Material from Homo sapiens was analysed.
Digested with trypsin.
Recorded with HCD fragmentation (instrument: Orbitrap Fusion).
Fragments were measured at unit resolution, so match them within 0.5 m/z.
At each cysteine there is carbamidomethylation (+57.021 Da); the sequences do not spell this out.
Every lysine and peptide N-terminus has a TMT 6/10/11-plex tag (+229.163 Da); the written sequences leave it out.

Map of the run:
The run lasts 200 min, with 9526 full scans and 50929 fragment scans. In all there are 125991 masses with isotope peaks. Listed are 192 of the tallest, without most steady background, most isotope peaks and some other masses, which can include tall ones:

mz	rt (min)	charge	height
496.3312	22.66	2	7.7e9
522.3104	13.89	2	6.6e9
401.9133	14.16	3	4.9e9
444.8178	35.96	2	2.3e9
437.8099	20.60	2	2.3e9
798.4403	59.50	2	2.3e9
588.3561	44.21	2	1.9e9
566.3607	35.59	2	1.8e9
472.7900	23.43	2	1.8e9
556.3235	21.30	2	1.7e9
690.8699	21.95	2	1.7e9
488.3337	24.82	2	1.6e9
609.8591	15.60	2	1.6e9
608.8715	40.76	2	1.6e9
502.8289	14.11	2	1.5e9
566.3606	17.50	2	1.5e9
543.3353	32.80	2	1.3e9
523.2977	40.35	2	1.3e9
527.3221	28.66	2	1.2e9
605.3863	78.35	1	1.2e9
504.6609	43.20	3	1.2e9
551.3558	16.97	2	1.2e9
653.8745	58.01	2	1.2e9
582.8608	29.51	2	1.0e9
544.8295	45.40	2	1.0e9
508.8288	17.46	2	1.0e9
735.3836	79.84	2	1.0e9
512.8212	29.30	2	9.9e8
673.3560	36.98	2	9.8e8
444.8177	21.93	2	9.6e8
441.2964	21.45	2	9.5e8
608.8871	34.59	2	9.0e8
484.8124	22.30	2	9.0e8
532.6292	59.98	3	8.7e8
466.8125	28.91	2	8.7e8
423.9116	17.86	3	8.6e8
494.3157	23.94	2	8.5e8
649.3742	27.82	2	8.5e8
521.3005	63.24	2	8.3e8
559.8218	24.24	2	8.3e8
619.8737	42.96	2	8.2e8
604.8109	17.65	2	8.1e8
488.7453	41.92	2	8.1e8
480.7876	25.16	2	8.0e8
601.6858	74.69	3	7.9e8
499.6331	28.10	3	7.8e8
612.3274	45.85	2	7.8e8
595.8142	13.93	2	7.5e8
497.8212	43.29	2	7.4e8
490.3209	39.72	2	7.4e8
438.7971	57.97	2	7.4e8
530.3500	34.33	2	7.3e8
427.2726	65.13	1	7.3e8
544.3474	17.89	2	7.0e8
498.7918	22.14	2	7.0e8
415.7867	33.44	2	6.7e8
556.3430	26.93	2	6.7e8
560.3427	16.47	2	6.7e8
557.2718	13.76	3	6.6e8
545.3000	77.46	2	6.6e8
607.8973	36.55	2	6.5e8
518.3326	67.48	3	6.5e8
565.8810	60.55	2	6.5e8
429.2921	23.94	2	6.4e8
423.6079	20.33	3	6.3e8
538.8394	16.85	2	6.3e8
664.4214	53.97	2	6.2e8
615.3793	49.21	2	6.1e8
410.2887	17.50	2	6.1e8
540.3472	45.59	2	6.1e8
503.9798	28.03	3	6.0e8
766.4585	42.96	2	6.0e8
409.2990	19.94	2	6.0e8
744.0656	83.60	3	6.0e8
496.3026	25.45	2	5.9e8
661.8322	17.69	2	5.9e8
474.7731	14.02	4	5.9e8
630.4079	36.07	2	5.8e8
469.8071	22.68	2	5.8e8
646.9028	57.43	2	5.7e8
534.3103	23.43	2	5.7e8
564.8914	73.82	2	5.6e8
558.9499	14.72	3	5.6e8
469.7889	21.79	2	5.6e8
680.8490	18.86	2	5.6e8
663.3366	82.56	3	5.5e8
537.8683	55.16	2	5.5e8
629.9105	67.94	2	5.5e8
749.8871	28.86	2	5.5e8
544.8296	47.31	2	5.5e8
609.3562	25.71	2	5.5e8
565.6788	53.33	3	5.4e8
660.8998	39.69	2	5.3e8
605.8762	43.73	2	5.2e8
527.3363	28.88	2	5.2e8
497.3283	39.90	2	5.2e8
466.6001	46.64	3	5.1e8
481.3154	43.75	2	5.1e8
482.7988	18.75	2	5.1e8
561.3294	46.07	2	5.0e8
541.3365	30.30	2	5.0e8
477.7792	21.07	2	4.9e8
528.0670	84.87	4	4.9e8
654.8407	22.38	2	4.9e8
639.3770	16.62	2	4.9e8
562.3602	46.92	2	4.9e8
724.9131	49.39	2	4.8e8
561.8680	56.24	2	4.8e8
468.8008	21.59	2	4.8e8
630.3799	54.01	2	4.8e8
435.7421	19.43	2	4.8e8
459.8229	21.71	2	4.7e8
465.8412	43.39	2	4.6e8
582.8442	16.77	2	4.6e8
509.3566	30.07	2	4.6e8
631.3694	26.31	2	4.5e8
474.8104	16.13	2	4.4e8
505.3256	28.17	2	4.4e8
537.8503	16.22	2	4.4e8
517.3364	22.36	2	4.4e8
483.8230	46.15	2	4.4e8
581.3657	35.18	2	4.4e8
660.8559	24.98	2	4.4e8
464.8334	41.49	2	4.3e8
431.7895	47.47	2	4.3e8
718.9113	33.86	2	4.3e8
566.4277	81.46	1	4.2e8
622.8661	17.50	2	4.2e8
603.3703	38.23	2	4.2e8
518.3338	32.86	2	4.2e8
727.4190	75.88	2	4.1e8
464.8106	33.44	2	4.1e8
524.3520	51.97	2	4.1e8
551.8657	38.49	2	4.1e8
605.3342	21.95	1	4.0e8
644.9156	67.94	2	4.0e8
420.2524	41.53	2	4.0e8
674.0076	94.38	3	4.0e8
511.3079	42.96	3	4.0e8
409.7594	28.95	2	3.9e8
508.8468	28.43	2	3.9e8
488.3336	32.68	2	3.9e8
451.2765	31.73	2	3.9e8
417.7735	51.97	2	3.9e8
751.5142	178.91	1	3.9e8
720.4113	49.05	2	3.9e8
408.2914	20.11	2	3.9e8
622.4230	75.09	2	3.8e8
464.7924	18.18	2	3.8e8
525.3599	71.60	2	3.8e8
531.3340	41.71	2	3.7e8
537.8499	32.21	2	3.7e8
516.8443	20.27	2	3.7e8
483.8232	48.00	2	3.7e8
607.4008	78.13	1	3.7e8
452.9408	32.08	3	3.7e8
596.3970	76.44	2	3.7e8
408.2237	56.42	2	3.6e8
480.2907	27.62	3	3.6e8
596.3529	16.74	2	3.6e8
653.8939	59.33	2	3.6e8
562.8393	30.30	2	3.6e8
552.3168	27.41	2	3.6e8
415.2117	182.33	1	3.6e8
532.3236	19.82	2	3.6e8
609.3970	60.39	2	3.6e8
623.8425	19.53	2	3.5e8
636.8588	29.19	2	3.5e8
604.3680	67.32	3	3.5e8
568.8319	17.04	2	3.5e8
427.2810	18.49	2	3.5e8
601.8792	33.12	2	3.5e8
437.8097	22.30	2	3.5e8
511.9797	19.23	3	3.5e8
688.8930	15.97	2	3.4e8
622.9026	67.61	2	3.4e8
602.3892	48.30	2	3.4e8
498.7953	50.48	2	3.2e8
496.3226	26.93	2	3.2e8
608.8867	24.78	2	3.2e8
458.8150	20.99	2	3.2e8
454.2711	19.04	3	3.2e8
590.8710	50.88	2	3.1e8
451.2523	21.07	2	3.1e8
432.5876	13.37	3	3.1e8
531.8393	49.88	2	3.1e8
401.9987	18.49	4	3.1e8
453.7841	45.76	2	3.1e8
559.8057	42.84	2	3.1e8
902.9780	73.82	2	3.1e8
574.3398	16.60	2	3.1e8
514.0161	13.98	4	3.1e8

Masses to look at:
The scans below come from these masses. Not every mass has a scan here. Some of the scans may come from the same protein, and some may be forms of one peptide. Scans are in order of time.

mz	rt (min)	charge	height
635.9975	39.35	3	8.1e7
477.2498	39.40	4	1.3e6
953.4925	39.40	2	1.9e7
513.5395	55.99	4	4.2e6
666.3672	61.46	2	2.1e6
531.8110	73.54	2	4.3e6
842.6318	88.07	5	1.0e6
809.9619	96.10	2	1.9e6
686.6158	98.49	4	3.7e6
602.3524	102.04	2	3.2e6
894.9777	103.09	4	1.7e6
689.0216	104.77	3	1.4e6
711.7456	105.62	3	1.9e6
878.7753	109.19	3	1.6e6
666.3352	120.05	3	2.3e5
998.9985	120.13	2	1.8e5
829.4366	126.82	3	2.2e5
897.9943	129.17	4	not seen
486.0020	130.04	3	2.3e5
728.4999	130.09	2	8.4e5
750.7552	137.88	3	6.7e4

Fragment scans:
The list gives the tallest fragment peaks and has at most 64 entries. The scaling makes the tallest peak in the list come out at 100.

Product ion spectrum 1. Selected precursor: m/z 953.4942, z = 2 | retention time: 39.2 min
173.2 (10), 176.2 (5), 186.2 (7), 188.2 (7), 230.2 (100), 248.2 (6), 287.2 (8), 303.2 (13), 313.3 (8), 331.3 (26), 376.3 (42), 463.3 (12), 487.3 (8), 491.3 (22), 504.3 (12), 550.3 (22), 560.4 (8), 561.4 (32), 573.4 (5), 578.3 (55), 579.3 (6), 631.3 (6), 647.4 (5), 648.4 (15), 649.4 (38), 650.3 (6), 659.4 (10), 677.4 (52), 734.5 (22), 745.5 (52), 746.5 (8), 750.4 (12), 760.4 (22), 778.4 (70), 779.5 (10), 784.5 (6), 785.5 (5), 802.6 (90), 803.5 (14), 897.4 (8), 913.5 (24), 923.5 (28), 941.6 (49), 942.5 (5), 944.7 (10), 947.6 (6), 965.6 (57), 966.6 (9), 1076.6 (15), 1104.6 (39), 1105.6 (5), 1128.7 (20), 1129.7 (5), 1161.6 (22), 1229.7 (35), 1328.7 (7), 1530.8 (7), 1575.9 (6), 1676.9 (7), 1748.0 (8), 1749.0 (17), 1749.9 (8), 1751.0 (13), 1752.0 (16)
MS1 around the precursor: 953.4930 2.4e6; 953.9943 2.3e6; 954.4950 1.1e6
Candidate peptides:
  TCSVTYYGPSGQK - 0.99
From: CD166 antigen (ALCAM, Q13740)
Annotated peaks: 303.2 = a(1); 331.3 = b(1); 376.3 = y(1); 463.3 = a(2); 487.3 = y(2)-NH3; 491.3 = b(2); 504.3 = y(2); 550.3 = a(3); 560.4 = b(3)-H2O; 561.4 = y(3); 578.3 = b(3); 579.3 = b(3) 13C; 631.3 = y(4)-NH3; 648.4 = y(4); 649.4 = a(4); 659.4 = b(4)-H2O; 677.4 = b(4); 745.5 = y(5); 746.5 = y(5) 13C; 750.4 = a(5); 760.4 = b(5)-H2O; 778.4 = b(5); 779.5 = b(5) 13C; 784.5 = y(6)-H2O; 802.6 = y(6); 803.5 = y(6) 13C; 913.5 = a(6); 923.5 = b(6)-H2O; 941.6 = b(6); 942.5 = b(6) 13C; 944.7 = precursor-H2O++; 947.6 = y(7)-H2O; 965.6 = y(7); 966.6 = y(7) 13C; 1076.6 = a(7); 1104.6 = b(7); 1105.6 = b(7) 13C; 1128.7 = y(8); 1129.7 = y(8) 13C; 1161.6 = b(8); 1229.7 = y(9); 1328.7 = y(10); 1530.8 = b(12); 1575.9 = y(12)

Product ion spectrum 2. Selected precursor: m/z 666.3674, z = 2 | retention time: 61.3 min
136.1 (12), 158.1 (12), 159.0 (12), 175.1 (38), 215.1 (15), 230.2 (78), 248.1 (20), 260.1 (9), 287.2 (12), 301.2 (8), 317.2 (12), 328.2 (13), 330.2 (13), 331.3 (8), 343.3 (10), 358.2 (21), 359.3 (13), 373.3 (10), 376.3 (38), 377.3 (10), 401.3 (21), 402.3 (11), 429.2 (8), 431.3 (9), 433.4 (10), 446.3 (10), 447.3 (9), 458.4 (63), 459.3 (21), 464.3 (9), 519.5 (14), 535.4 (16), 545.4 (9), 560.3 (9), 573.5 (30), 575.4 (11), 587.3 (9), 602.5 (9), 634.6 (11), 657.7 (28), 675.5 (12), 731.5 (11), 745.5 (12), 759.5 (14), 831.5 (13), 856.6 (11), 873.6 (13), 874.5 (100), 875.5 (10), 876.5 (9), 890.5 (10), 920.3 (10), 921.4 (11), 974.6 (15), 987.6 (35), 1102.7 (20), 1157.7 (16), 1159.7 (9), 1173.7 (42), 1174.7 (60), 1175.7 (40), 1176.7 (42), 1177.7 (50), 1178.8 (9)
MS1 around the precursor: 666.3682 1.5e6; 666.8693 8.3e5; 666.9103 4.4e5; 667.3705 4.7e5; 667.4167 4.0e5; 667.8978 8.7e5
Candidate peptides:
  GATNWDLIGR - 0.99
From: Protein RCC2 (RCC2, Q9P258)
Annotated peaks: 175.1 = y(1); 287.2 = b(1); 330.2 = a(2); 358.2 = b(2); 431.3 = a(3); 458.4 = y(4); 545.4 = a(4); 573.5 = b(4) or y(5); 657.7 = precursor-H2O++; 759.5 = y(6) or b(5); 856.6 = b(6)-H2O or y(7)-NH3; 873.6 = y(7); 874.5 = b(6); 875.5 = b(6) 13C; 974.6 = y(8); 987.6 = b(7); 1157.7 = b(9)

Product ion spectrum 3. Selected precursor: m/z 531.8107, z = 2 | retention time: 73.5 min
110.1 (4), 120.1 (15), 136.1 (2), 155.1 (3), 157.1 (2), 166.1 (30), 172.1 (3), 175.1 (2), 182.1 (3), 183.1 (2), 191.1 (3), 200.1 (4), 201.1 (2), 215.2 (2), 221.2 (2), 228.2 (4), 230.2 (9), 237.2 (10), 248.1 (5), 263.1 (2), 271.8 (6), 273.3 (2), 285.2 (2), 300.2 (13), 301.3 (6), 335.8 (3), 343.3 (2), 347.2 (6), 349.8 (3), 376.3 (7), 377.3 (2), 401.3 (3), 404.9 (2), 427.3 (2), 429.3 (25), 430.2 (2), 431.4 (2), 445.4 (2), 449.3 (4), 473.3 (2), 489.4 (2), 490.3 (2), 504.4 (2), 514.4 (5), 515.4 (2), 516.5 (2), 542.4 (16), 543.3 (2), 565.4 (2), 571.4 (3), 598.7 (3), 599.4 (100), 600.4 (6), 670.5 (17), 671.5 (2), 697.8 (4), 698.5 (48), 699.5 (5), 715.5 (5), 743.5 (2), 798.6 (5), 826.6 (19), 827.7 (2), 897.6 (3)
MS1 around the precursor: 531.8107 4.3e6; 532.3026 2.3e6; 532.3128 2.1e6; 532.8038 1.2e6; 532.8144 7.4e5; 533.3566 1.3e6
Candidate peptides:
  AQLGVQAF - 0.99
From: T-complex protein 1 subunit zeta (CCT6A, P40227)
Annotated peaks: 120.1 = immonium F; 166.1 = y(1); 237.2 = y(2); 301.3 = b(1); 347.2 = y(3)-H2O; 401.3 = a(2); 429.3 = b(2); 430.2 = b(2) 13C; 514.4 = a(3); 542.4 = b(3); 543.3 = b(3) 13C; 571.4 = a(4); 599.4 = b(4); 600.4 = b(4) 13C; 670.5 = a(5); 698.5 = b(5); 699.5 = b(5) 13C; 798.6 = a(6); 826.6 = b(6); 827.7 = b(6) 13C; 897.6 = b(7)

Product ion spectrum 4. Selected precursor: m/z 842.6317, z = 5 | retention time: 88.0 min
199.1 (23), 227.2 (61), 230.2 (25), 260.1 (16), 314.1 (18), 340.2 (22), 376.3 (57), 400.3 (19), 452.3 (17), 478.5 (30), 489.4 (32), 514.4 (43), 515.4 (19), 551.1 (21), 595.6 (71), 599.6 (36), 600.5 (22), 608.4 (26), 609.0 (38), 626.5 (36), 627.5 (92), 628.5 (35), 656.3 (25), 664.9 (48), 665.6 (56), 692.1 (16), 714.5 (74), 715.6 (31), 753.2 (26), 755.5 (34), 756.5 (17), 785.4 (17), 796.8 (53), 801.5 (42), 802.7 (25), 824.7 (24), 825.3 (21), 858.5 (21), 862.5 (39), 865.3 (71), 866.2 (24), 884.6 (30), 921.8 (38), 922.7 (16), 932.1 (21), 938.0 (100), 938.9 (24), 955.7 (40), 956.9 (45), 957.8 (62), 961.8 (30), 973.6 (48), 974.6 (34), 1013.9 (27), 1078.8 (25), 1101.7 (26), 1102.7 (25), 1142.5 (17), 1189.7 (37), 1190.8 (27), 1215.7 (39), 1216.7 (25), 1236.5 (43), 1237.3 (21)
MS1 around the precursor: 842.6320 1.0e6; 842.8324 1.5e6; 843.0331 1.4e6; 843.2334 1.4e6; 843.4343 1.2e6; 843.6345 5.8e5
Candidate peptides:
  GINLSSGDQNLAPEIGMQEIALHSGEEPHAEEHLK - 0.99
From: Protein SON (SON, P18583)
Annotated peaks: 376.3 = y(1); 400.3 = b(2); 478.5 = y(6)++; 489.4 = y(2); 514.4 = b(3); 515.4 = b(3) 13C; 595.6 = y(8)++; 608.4 = b(10)++ or y(3)-H2O; 626.5 = y(3); 627.5 = b(4); 628.5 = b(4) 13C; 714.5 = b(5); 715.6 = b(5) 13C; 753.2 = y(11)++; 755.5 = y(4); 756.5 = y(4) 13C; 801.5 = b(6); 802.7 = b(6) 13C; 824.7 = y(20)+++; 858.5 = b(7); 862.5 = y(21)+++; 884.6 = y(5); 955.7 = y(6); 973.6 = b(8); 974.6 = b(8) 13C; 1101.7 = b(9); 1142.5 = y(18)++; 1189.7 = y(8); 1190.8 = y(8) 13C; 1215.7 = b(10); 1216.7 = b(10) 13C; 1236.5 = y(20)++

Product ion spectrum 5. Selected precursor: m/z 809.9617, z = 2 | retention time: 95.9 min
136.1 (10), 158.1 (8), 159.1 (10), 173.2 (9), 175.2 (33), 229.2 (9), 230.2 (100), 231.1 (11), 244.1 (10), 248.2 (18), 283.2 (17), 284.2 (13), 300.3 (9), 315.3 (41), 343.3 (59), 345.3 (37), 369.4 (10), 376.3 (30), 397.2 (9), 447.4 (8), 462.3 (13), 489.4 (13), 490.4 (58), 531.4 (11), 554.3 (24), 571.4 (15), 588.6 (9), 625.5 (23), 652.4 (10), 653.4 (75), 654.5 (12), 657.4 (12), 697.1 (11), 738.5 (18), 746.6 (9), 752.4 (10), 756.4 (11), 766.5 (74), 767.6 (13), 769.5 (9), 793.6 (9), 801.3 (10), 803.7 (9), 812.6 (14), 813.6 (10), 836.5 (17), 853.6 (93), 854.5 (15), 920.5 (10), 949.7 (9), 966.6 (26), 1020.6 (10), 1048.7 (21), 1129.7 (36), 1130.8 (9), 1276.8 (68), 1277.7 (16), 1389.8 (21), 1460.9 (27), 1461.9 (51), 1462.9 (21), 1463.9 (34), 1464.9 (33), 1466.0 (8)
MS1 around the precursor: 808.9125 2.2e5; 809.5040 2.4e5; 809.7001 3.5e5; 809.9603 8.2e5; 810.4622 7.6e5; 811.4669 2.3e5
Candidate peptides:
  LFYLPGQPEGIR - 0.99
From: CD166 antigen (ALCAM, Q13740)
Annotated peaks: 136.1 = immonium Y; 158.1 = y(1)-NH3; 175.2 = y(1); 315.3 = a(1); 343.3 = b(1); 345.3 = y(3); 462.3 = a(2); 490.4 = b(2); 554.3 = y(5)-NH3; 571.4 = y(5); 625.5 = a(3); 653.4 = b(3); 654.5 = b(3) 13C; 738.5 = a(4) or y(7)-H2O; 756.4 = y(7); 766.5 = b(4); 767.6 = b(4) 13C; 801.3 = precursor-H2O++; 836.5 = y(8)-NH3; 853.6 = y(8); 854.5 = y(8) 13C; 920.5 = b(6); 966.6 = y(9); 1020.6 = a(7); 1048.7 = b(7); 1129.7 = y(10); 1130.8 = y(10) 13C; 1276.8 = y(11); 1277.7 = y(11) 13C

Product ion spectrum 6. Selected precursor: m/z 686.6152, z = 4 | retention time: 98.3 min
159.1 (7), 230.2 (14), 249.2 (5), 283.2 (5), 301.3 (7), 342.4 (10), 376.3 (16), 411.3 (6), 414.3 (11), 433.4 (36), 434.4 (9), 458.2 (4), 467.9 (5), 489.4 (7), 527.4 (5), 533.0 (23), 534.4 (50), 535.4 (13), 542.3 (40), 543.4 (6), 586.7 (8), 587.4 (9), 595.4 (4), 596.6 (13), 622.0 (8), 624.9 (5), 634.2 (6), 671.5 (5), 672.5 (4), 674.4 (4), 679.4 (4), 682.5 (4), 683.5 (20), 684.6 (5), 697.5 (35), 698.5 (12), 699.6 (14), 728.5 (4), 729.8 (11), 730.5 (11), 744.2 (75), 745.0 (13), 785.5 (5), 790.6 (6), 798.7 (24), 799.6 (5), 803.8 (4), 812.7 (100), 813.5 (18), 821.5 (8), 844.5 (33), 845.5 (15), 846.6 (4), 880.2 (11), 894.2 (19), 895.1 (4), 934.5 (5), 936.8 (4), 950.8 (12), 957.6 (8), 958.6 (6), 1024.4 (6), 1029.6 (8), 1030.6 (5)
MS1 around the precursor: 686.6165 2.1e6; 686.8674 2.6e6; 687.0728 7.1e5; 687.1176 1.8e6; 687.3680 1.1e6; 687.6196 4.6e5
Candidate peptides:
  AIQWGEDGRPFHYLFYTGK - 0.99
From: Small ribosomal subunit protein uS9m (MRPS9, P82933)
Annotated peaks: 159.1 = immonium W; 301.3 = b(1); 376.3 = y(1); 414.3 = b(2); 433.4 = y(2); 434.4 = y(2) 13C; 534.4 = y(3); 535.4 = y(3) 13C; 542.3 = b(12)+++ or b(3); 596.6 = b(13)+++; 622.0 = b(9)++; 679.4 = y(4)-H2O; 697.5 = y(4); 698.5 = y(4) 13C; 728.5 = b(4); 744.2 = b(11)++; 785.5 = b(5); 812.7 = b(12)++; 844.5 = y(5); 845.5 = y(5) 13C; 894.2 = b(13)++; 950.8 = b(14)++; 957.6 = y(6); 958.6 = y(6) 13C; 1029.6 = b(7); 1030.6 = b(7) 13C

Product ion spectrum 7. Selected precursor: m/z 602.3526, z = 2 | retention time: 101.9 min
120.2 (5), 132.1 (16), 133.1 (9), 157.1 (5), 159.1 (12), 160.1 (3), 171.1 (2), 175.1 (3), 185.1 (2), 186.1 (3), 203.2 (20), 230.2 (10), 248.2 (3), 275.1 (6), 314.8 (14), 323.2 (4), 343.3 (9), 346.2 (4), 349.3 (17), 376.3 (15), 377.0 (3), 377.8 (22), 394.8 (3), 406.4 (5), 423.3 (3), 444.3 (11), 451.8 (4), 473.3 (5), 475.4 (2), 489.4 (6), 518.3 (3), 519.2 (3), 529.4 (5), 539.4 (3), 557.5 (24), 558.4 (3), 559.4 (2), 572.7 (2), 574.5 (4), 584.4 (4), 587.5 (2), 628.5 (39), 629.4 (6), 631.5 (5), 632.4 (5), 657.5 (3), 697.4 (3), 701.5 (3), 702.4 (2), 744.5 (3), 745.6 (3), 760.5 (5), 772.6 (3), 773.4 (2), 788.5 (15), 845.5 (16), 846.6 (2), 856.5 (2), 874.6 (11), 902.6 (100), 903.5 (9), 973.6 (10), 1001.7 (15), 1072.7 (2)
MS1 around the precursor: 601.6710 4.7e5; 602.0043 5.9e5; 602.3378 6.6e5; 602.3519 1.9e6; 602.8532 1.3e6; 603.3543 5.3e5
Candidate peptides:
  LTLACGGVAL - 0.99
From: T-complex protein 1 subunit zeta (CCT6A, P40227)
Annotated peaks: 132.1 = y(1); 185.1 = y(2)-H2O; 203.2 = y(2); 343.3 = b(1); 444.3 = b(2); 529.4 = a(3); 539.4 = b(3)-H2O; 557.5 = b(3); 558.4 = b(3) 13C; 628.5 = b(4); 629.4 = b(4) 13C; 760.5 = y(8); 788.5 = b(5); 845.5 = b(6); 846.6 = b(6) 13C; 874.6 = a(7); 902.6 = b(7); 903.5 = b(7) 13C; 973.6 = a(8); 1001.7 = b(8); 1072.7 = b(9)

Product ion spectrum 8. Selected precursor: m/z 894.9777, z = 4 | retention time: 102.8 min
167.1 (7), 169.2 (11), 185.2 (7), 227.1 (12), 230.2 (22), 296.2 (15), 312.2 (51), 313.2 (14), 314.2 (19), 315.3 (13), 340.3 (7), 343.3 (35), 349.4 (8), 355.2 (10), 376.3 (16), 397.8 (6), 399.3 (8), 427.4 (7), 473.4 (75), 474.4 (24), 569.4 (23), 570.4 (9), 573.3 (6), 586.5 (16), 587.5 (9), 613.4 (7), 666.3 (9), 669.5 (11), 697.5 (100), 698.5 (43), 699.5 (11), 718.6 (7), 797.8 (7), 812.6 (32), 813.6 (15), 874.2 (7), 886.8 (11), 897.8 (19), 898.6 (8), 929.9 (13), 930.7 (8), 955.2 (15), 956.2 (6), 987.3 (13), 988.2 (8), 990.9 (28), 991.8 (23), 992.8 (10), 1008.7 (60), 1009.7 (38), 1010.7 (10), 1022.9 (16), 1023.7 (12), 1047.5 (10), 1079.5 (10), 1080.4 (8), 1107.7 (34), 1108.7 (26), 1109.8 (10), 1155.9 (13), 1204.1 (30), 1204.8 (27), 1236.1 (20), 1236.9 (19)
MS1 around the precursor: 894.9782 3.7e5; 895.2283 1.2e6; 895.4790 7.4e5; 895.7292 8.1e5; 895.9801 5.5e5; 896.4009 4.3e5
Candidate peptides:
  LPEQPVDVPSEIADSSM[+15.9949]TRPQELPELPK - 0.99
From: Protein SON (SON, P18583)
Annotated peaks: 343.3 = b(1); 349.4 = b(4)++ or y(4)-H2O++; 376.3 = y(1); 473.4 = y(2); 474.4 = y(2) 13C; 569.4 = b(3); 570.4 = b(3) 13C; 586.5 = y(3); 669.5 = a(4); 697.5 = b(4); 698.5 = b(4) 13C; 718.6 = y(10)++; 812.6 = y(5); 813.6 = y(5) 13C; 929.9 = y(14)++; 987.3 = y(15)++; 1008.7 = b(7); 1009.7 = b(7) 13C; 1022.9 = y(16)++; 1107.7 = b(8); 1108.7 = b(8) 13C; 1204.8 = b(9); 1236.1 = y(20)++

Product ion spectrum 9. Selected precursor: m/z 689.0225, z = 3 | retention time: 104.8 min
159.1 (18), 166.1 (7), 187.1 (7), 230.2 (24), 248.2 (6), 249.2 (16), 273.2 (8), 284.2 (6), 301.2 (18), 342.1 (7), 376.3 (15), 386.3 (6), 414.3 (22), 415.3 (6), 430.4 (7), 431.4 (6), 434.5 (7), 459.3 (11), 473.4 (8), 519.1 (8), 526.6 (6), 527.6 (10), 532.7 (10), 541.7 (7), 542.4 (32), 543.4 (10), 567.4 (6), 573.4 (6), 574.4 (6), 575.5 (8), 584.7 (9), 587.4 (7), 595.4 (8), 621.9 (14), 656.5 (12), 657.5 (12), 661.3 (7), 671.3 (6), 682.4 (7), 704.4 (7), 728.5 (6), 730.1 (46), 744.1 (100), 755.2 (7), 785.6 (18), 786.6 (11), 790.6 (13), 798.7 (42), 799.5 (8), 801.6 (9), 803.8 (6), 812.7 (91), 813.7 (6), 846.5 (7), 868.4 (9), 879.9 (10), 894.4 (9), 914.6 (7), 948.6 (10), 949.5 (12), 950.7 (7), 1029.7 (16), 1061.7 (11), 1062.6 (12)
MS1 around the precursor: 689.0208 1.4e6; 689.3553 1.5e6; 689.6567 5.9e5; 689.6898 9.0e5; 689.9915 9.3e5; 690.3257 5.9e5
Against scan 6, this peptide measures about 678.39 Da lighter. The peaks in common include scan 6's b(2), b(4), b(5), b(7), b(9)++, b(11)++, b(12)++ and b(13)++. Moved by the same mass: scan 6's y(5) to 166.1 (y(1) here).
Candidate peptides:
  AIQWGEDGRPFHYLF - 0.99
From: Small ribosomal subunit protein uS9m (MRPS9, P82933)
Annotated peaks: 159.1 = immonium W; 166.1 = y(1); 273.2 = a(1); 301.2 = b(1); 386.3 = a(2); 414.3 = b(2); 415.3 = b(2) 13C; 519.1 = y(8)++; 542.4 = b(3); 543.4 = b(3) 13C; 567.4 = y(9)-H2O++; 621.9 = b(9)++; 728.5 = b(4); 744.1 = b(11)++; 785.6 = b(5); 786.6 = b(5) 13C; 812.7 = b(12)++; 894.4 = b(13)++; 914.6 = b(6); 1029.7 = b(7)

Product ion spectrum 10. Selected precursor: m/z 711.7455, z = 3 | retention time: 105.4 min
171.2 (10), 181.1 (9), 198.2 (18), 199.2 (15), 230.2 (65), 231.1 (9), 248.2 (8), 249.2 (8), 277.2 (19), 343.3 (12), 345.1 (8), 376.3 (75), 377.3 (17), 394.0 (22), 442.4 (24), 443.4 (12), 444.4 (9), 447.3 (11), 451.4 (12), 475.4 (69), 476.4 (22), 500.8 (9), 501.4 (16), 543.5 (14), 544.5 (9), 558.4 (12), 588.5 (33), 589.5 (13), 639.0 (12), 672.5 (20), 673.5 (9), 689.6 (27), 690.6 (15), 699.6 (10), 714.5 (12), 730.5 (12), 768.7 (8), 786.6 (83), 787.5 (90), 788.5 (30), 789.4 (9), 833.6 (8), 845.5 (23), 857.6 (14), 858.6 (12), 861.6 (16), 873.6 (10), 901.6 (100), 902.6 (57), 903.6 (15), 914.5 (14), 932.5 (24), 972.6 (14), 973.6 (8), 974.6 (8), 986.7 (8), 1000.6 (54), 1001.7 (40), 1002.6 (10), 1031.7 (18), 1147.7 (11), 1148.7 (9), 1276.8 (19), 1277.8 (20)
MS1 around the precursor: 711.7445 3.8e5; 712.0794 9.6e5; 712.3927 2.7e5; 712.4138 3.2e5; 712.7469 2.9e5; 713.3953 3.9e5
Candidate peptides:
  LVTEDNVFEAPTIVK - 0.99
From: CD166 antigen (ALCAM, Q13740)
Annotated peaks: 343.3 = b(1); 376.3 = y(1); 377.3 = y(1) 13C; 394.0 = y(5)++; 442.4 = b(2); 475.4 = y(2); 476.4 = y(2) 13C; 500.8 = b(7)++; 543.5 = b(3); 558.4 = y(8)-H2O++; 588.5 = y(3); 589.5 = y(3) 13C; 639.0 = b(9)++; 672.5 = b(4); 673.5 = b(4) 13C; 689.6 = y(4); 690.6 = y(4) 13C; 786.6 = y(5); 787.5 = b(5); 788.5 = b(5) 13C; 857.6 = y(6); 873.6 = a(6); 901.6 = b(6); 902.6 = b(6) 13C; 986.7 = y(7); 1000.6 = b(7); 1001.7 = b(7) 13C; 1147.7 = b(8); 1148.7 = b(8) 13C; 1276.8 = b(9); 1277.8 = b(9) 13C

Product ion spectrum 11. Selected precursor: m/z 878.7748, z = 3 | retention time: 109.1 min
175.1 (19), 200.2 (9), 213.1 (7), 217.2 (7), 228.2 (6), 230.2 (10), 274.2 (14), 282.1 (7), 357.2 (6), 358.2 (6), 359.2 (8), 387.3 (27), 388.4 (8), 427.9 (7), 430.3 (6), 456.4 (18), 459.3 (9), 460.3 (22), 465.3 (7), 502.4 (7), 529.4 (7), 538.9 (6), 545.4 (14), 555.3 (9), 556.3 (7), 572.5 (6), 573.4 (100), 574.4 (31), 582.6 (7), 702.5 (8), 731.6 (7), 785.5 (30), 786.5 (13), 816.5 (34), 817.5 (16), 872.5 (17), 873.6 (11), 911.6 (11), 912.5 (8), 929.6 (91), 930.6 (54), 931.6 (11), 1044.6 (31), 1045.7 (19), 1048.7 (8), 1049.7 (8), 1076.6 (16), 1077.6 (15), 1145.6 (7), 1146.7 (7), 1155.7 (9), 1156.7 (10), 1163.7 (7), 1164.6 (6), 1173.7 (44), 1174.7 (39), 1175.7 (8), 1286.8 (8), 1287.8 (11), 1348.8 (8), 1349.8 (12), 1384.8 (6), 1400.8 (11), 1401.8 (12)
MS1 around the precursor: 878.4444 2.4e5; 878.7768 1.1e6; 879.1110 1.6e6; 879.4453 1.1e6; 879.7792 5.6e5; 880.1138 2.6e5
Candidate peptides:
  ETLPDSGFSANIEDINEADLVR - 0.98
From: Protein SON (SON, P18583)
Annotated peaks: 175.1 = y(1); 274.2 = y(2); 359.2 = b(1); 387.3 = y(3); 388.4 = y(3) 13C; 460.3 = b(2); 502.4 = y(4); 545.4 = a(3); 555.3 = b(3)-H2O or y(5)-H2O; 573.4 = y(5) or b(3); 702.5 = y(6); 731.6 = b(12)++; 785.5 = b(5); 786.5 = b(5) 13C; 816.5 = y(7); 817.5 = y(7) 13C; 872.5 = b(6); 873.6 = b(6) 13C; 911.6 = b(7)-H2O or y(8)-H2O; 929.6 = y(8) or b(7); 1044.6 = y(9); 1045.7 = y(9) 13C; 1048.7 = a(8); 1076.6 = b(8); 1145.6 = b(9)-H2O; 1155.7 = y(10)-H2O; 1156.7 = y(10)-NH3; 1163.7 = b(9); 1173.7 = y(10); 1174.7 = y(10) 13C; 1286.8 = y(11); 1348.8 = b(11); 1400.8 = y(12); 1401.8 = y(12) 13C

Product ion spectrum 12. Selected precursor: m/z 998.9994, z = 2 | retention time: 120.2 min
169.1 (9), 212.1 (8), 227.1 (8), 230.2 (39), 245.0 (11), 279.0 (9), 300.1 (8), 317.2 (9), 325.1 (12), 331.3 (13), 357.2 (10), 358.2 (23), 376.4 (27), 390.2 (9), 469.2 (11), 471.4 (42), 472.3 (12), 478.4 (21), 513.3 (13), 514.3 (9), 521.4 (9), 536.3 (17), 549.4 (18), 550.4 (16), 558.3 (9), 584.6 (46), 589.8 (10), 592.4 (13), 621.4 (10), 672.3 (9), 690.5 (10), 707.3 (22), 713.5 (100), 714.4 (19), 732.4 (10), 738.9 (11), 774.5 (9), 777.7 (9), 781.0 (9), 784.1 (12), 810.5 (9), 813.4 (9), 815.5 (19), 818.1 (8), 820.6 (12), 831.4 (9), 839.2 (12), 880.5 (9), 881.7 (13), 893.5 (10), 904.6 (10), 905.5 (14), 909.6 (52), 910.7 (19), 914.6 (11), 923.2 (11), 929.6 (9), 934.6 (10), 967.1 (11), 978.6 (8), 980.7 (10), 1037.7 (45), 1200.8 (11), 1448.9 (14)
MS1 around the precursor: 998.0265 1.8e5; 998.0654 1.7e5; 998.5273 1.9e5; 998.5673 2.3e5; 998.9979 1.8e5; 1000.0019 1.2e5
Candidate peptides:
  QLIEPVQYDEQGMAF - 0.99
From: Small ribosomal subunit protein uS9m (MRPS9, P82933)
Annotated peaks: 358.2 = b(1); 471.4 = b(2); 472.3 = b(2) 13C; 536.3 = y(5)-NH3; 584.6 = b(3); 713.5 = b(4); 714.4 = b(4) 13C; 810.5 = b(5); 881.7 = a(6); 909.6 = b(6); 910.7 = b(6) 13C; 1037.7 = b(7); 1200.8 = b(8)

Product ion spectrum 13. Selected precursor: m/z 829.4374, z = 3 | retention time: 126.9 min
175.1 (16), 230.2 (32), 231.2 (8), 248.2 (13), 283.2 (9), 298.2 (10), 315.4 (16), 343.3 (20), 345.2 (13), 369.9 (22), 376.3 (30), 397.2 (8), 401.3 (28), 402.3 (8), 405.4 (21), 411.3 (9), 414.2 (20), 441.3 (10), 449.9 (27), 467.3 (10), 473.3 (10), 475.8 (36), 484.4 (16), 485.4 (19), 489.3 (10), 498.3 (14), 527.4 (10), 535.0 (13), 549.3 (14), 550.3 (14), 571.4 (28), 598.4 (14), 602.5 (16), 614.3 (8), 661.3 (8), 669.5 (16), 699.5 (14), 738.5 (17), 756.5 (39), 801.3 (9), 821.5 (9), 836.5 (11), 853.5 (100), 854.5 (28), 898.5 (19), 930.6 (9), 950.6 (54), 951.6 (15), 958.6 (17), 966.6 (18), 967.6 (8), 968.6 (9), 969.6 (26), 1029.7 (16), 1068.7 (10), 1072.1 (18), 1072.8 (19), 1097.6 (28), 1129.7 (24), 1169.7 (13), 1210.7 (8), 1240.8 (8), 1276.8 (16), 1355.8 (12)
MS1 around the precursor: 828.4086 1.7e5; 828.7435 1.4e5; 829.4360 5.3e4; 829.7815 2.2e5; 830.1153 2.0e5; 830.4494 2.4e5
Relative to scan 5, this peptide measures about 867.38 Da heavier. Shared peaks include scan 5's y(1), y(3), y(5), y(7), y(8), y(9), y(10) and y(11). Moved by the same mass: that scan's b(1) to 1210.7 (b(9) here).
Candidate peptides:
  GNPPPEEFLFYLPGQPEGIR - 0.99
From: CD166 antigen (ALCAM, Q13740)
Annotated peaks: 175.1 = y(1); 345.2 = y(3); 401.3 = b(2); 402.3 = b(2) 13C; 475.8 = b(7)++; 498.3 = b(3); 571.4 = y(5); 699.5 = y(6); 738.5 = y(7)-H2O; 756.5 = y(7); 821.5 = b(6); 836.5 = y(8)-NH3; 853.5 = y(8); 854.5 = y(8) 13C; 950.6 = b(7); 951.6 = b(7) 13C; 958.6 = b(15)++; 966.6 = y(9); 967.6 = y(9) 13C; 1097.6 = b(8); 1129.7 = y(10); 1210.7 = b(9); 1276.8 = y(11)

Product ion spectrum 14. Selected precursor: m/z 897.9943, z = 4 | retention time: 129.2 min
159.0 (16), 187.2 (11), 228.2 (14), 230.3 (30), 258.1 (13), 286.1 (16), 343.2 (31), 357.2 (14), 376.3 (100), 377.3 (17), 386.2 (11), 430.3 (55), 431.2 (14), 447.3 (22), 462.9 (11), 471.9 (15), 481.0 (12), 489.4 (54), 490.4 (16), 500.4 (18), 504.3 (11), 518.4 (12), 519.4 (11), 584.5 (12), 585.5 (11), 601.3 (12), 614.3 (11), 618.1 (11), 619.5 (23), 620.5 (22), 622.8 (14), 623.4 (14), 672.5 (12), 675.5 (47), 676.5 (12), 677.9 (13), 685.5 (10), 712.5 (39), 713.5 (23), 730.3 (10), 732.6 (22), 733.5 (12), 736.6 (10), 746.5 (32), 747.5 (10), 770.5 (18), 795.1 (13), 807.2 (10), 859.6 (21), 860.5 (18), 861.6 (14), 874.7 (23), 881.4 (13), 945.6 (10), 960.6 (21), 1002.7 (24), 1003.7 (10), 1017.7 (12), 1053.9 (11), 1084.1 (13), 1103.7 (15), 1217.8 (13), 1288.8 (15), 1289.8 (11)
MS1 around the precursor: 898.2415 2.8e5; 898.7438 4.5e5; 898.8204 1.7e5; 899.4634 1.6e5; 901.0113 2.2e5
Candidate peptides:
  SIPGQFTGSTGVQVLTQEQLANTGAQAWIK - 0.99
From: Protein SON (SON, P18583)
Annotated peaks: 159.0 = immonium W; 376.3 = y(1); 377.3 = y(1) 13C; 430.3 = b(2); 431.2 = b(2) 13C; 489.4 = y(2); 490.4 = y(2) 13C; 584.5 = b(4); 675.5 = y(3); 676.5 = y(3) 13C; 712.5 = b(5); 713.5 = b(5) 13C; 746.5 = y(4); 747.5 = y(4) 13C; 859.6 = b(6); 945.6 = y(6); 960.6 = b(7); 1002.7 = y(7); 1003.7 = y(7) 13C; 1017.7 = b(8); 1103.7 = y(8); 1217.8 = y(9); 1288.8 = y(10); 1289.8 = y(10) 13C

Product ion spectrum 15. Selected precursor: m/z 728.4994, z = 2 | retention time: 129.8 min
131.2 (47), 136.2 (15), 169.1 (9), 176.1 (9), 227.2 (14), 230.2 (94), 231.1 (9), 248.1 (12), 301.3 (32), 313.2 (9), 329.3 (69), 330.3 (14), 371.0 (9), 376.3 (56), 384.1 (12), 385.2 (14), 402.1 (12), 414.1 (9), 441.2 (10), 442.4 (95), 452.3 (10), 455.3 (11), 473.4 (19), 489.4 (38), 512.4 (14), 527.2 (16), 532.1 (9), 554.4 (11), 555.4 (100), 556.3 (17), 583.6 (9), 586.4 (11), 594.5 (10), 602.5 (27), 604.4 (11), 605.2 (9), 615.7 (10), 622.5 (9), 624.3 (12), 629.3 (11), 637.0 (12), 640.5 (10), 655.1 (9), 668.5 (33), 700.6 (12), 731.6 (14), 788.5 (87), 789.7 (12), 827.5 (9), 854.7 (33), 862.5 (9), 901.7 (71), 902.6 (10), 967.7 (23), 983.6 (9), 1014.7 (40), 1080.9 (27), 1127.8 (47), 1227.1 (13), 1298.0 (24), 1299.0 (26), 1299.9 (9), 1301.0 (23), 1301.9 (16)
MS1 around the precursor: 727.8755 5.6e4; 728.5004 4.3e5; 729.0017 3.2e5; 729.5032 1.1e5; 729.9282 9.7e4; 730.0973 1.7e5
Candidate peptides:
  VLIIGELLK - 0.99
From: T-complex protein 1 subunit zeta (CCT6A, P40227) (or a close relative)
Annotated peaks: 301.3 = a(1); 329.3 = b(1); 376.3 = y(1); 442.4 = b(2); 489.4 = y(2); 555.4 = b(3); 556.3 = b(3) 13C; 602.5 = y(3); 668.5 = b(4); 731.6 = y(4); 788.5 = y(5); 789.7 = y(5) 13C; 854.7 = b(6); 901.7 = y(6); 902.6 = y(6) 13C; 967.7 = b(7); 1014.7 = y(7); 1127.8 = y(8)

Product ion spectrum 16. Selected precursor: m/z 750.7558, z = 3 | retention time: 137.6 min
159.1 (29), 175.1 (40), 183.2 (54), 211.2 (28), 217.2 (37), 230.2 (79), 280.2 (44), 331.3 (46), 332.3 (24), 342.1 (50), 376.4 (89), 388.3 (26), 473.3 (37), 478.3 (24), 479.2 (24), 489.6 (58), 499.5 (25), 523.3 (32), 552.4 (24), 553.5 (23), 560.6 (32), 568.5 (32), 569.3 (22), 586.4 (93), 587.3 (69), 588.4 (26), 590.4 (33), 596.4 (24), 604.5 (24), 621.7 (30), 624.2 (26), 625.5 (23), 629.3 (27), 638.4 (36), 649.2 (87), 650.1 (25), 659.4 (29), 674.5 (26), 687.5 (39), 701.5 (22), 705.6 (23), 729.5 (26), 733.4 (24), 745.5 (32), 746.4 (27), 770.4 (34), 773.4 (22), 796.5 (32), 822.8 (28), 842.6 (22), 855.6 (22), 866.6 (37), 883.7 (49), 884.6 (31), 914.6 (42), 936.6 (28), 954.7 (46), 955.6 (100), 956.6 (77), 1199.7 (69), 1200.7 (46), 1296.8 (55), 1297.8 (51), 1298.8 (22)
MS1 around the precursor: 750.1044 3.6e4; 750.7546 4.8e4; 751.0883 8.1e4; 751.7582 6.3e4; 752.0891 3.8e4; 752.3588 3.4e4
Candidate peptides:
  TPASPLSAPPFPLSLPSWR - 0.99
From: Zinc finger CCCH domain-containing protein 3 (ZC3H3, Q8IXZ2)
Annotated peaks: 159.1 = immonium W; 175.1 = y(1); 331.3 = b(1); 499.5 = b(3); 586.4 = b(4); 649.2 = y(11)++; 745.5 = y(6); 796.5 = b(6); 855.6 = a(7); 883.7 = b(7); 884.6 = b(7) 13C; 936.6 = b(8)-H2O or b(17)-H2O++; 954.7 = b(8); 955.6 = y(8); 956.6 = y(8) 13C; 1199.7 = y(10); 1200.7 = y(10) 13C; 1296.8 = y(11); 1297.8 = y(11) 13C

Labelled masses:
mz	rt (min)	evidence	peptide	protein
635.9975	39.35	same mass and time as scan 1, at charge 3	TCSVTYYGPSGQK	ALCAM
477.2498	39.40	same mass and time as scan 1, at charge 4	TCSVTYYGPSGQK	ALCAM
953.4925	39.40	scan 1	TCSVTYYGPSGQK	ALCAM
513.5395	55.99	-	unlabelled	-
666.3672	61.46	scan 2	GATNWDLIGR	RCC2
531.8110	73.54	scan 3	AQLGVQAF	CCT6A
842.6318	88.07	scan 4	GINLSSGDQNLAPEIGMQEIALHSGEEPHAEEHLK	SON
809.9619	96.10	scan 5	LFYLPGQPEGIR	ALCAM
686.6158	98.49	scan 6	AIQWGEDGRPFHYLFYTGK	MRPS9
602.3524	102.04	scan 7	LTLACGGVAL	CCT6A
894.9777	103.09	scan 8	LPEQPVDVPSEIADSSM[+15.9949]TRPQELPELPK	SON
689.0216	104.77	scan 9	AIQWGEDGRPFHYLF	MRPS9
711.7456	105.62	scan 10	LVTEDNVFEAPTIVK	ALCAM
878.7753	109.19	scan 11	ETLPDSGFSANIEDINEADLVR	SON
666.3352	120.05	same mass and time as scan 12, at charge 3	QLIEPVQYDEQGMAF	MRPS9
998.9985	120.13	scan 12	QLIEPVQYDEQGMAF	MRPS9
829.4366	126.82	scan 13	GNPPPEEFLFYLPGQPEGIR	ALCAM
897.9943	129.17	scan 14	SIPGQFTGSTGVQVLTQEQLANTGAQAWIK	SON
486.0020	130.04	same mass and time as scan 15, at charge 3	VLIIGELLK	CCT6A (or a close relative)
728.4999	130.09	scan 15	VLIIGELLK	CCT6A (or a close relative)
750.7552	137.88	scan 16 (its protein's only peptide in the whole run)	TPASPLSAPPFPLSLPSWR	ZC3H3 (rests on one peptide)

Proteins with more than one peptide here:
- Scans 1, 5, 10 and 13: 4 peptides of CD166 antigen (ALCAM, Q13740). These scans cover residues 115-129, 219-231 and 274-293 of its 583 residues.
- Scans 3, 7 and 15: 3 peptides of T-complex protein 1 subunit zeta (CCT6A, P40227). These scans cover residues 96-104, 324-333 and 433-440 of its 531 residues. 1 of the peptides could also come from a close relative.
- Scans 4, 8, 11 and 14: 4 peptides of Protein SON (SON, P18583). These scans cover residues 339-366, 1486-1520, 1714-1735 and 2265-2294 of its 2426 residues.
- Scans 6, 9 and 12: 3 peptides of Small ribosomal subunit protein uS9m (MRPS9, P82933). These scans cover residues 137-155 and 255-269 of its 396 residues.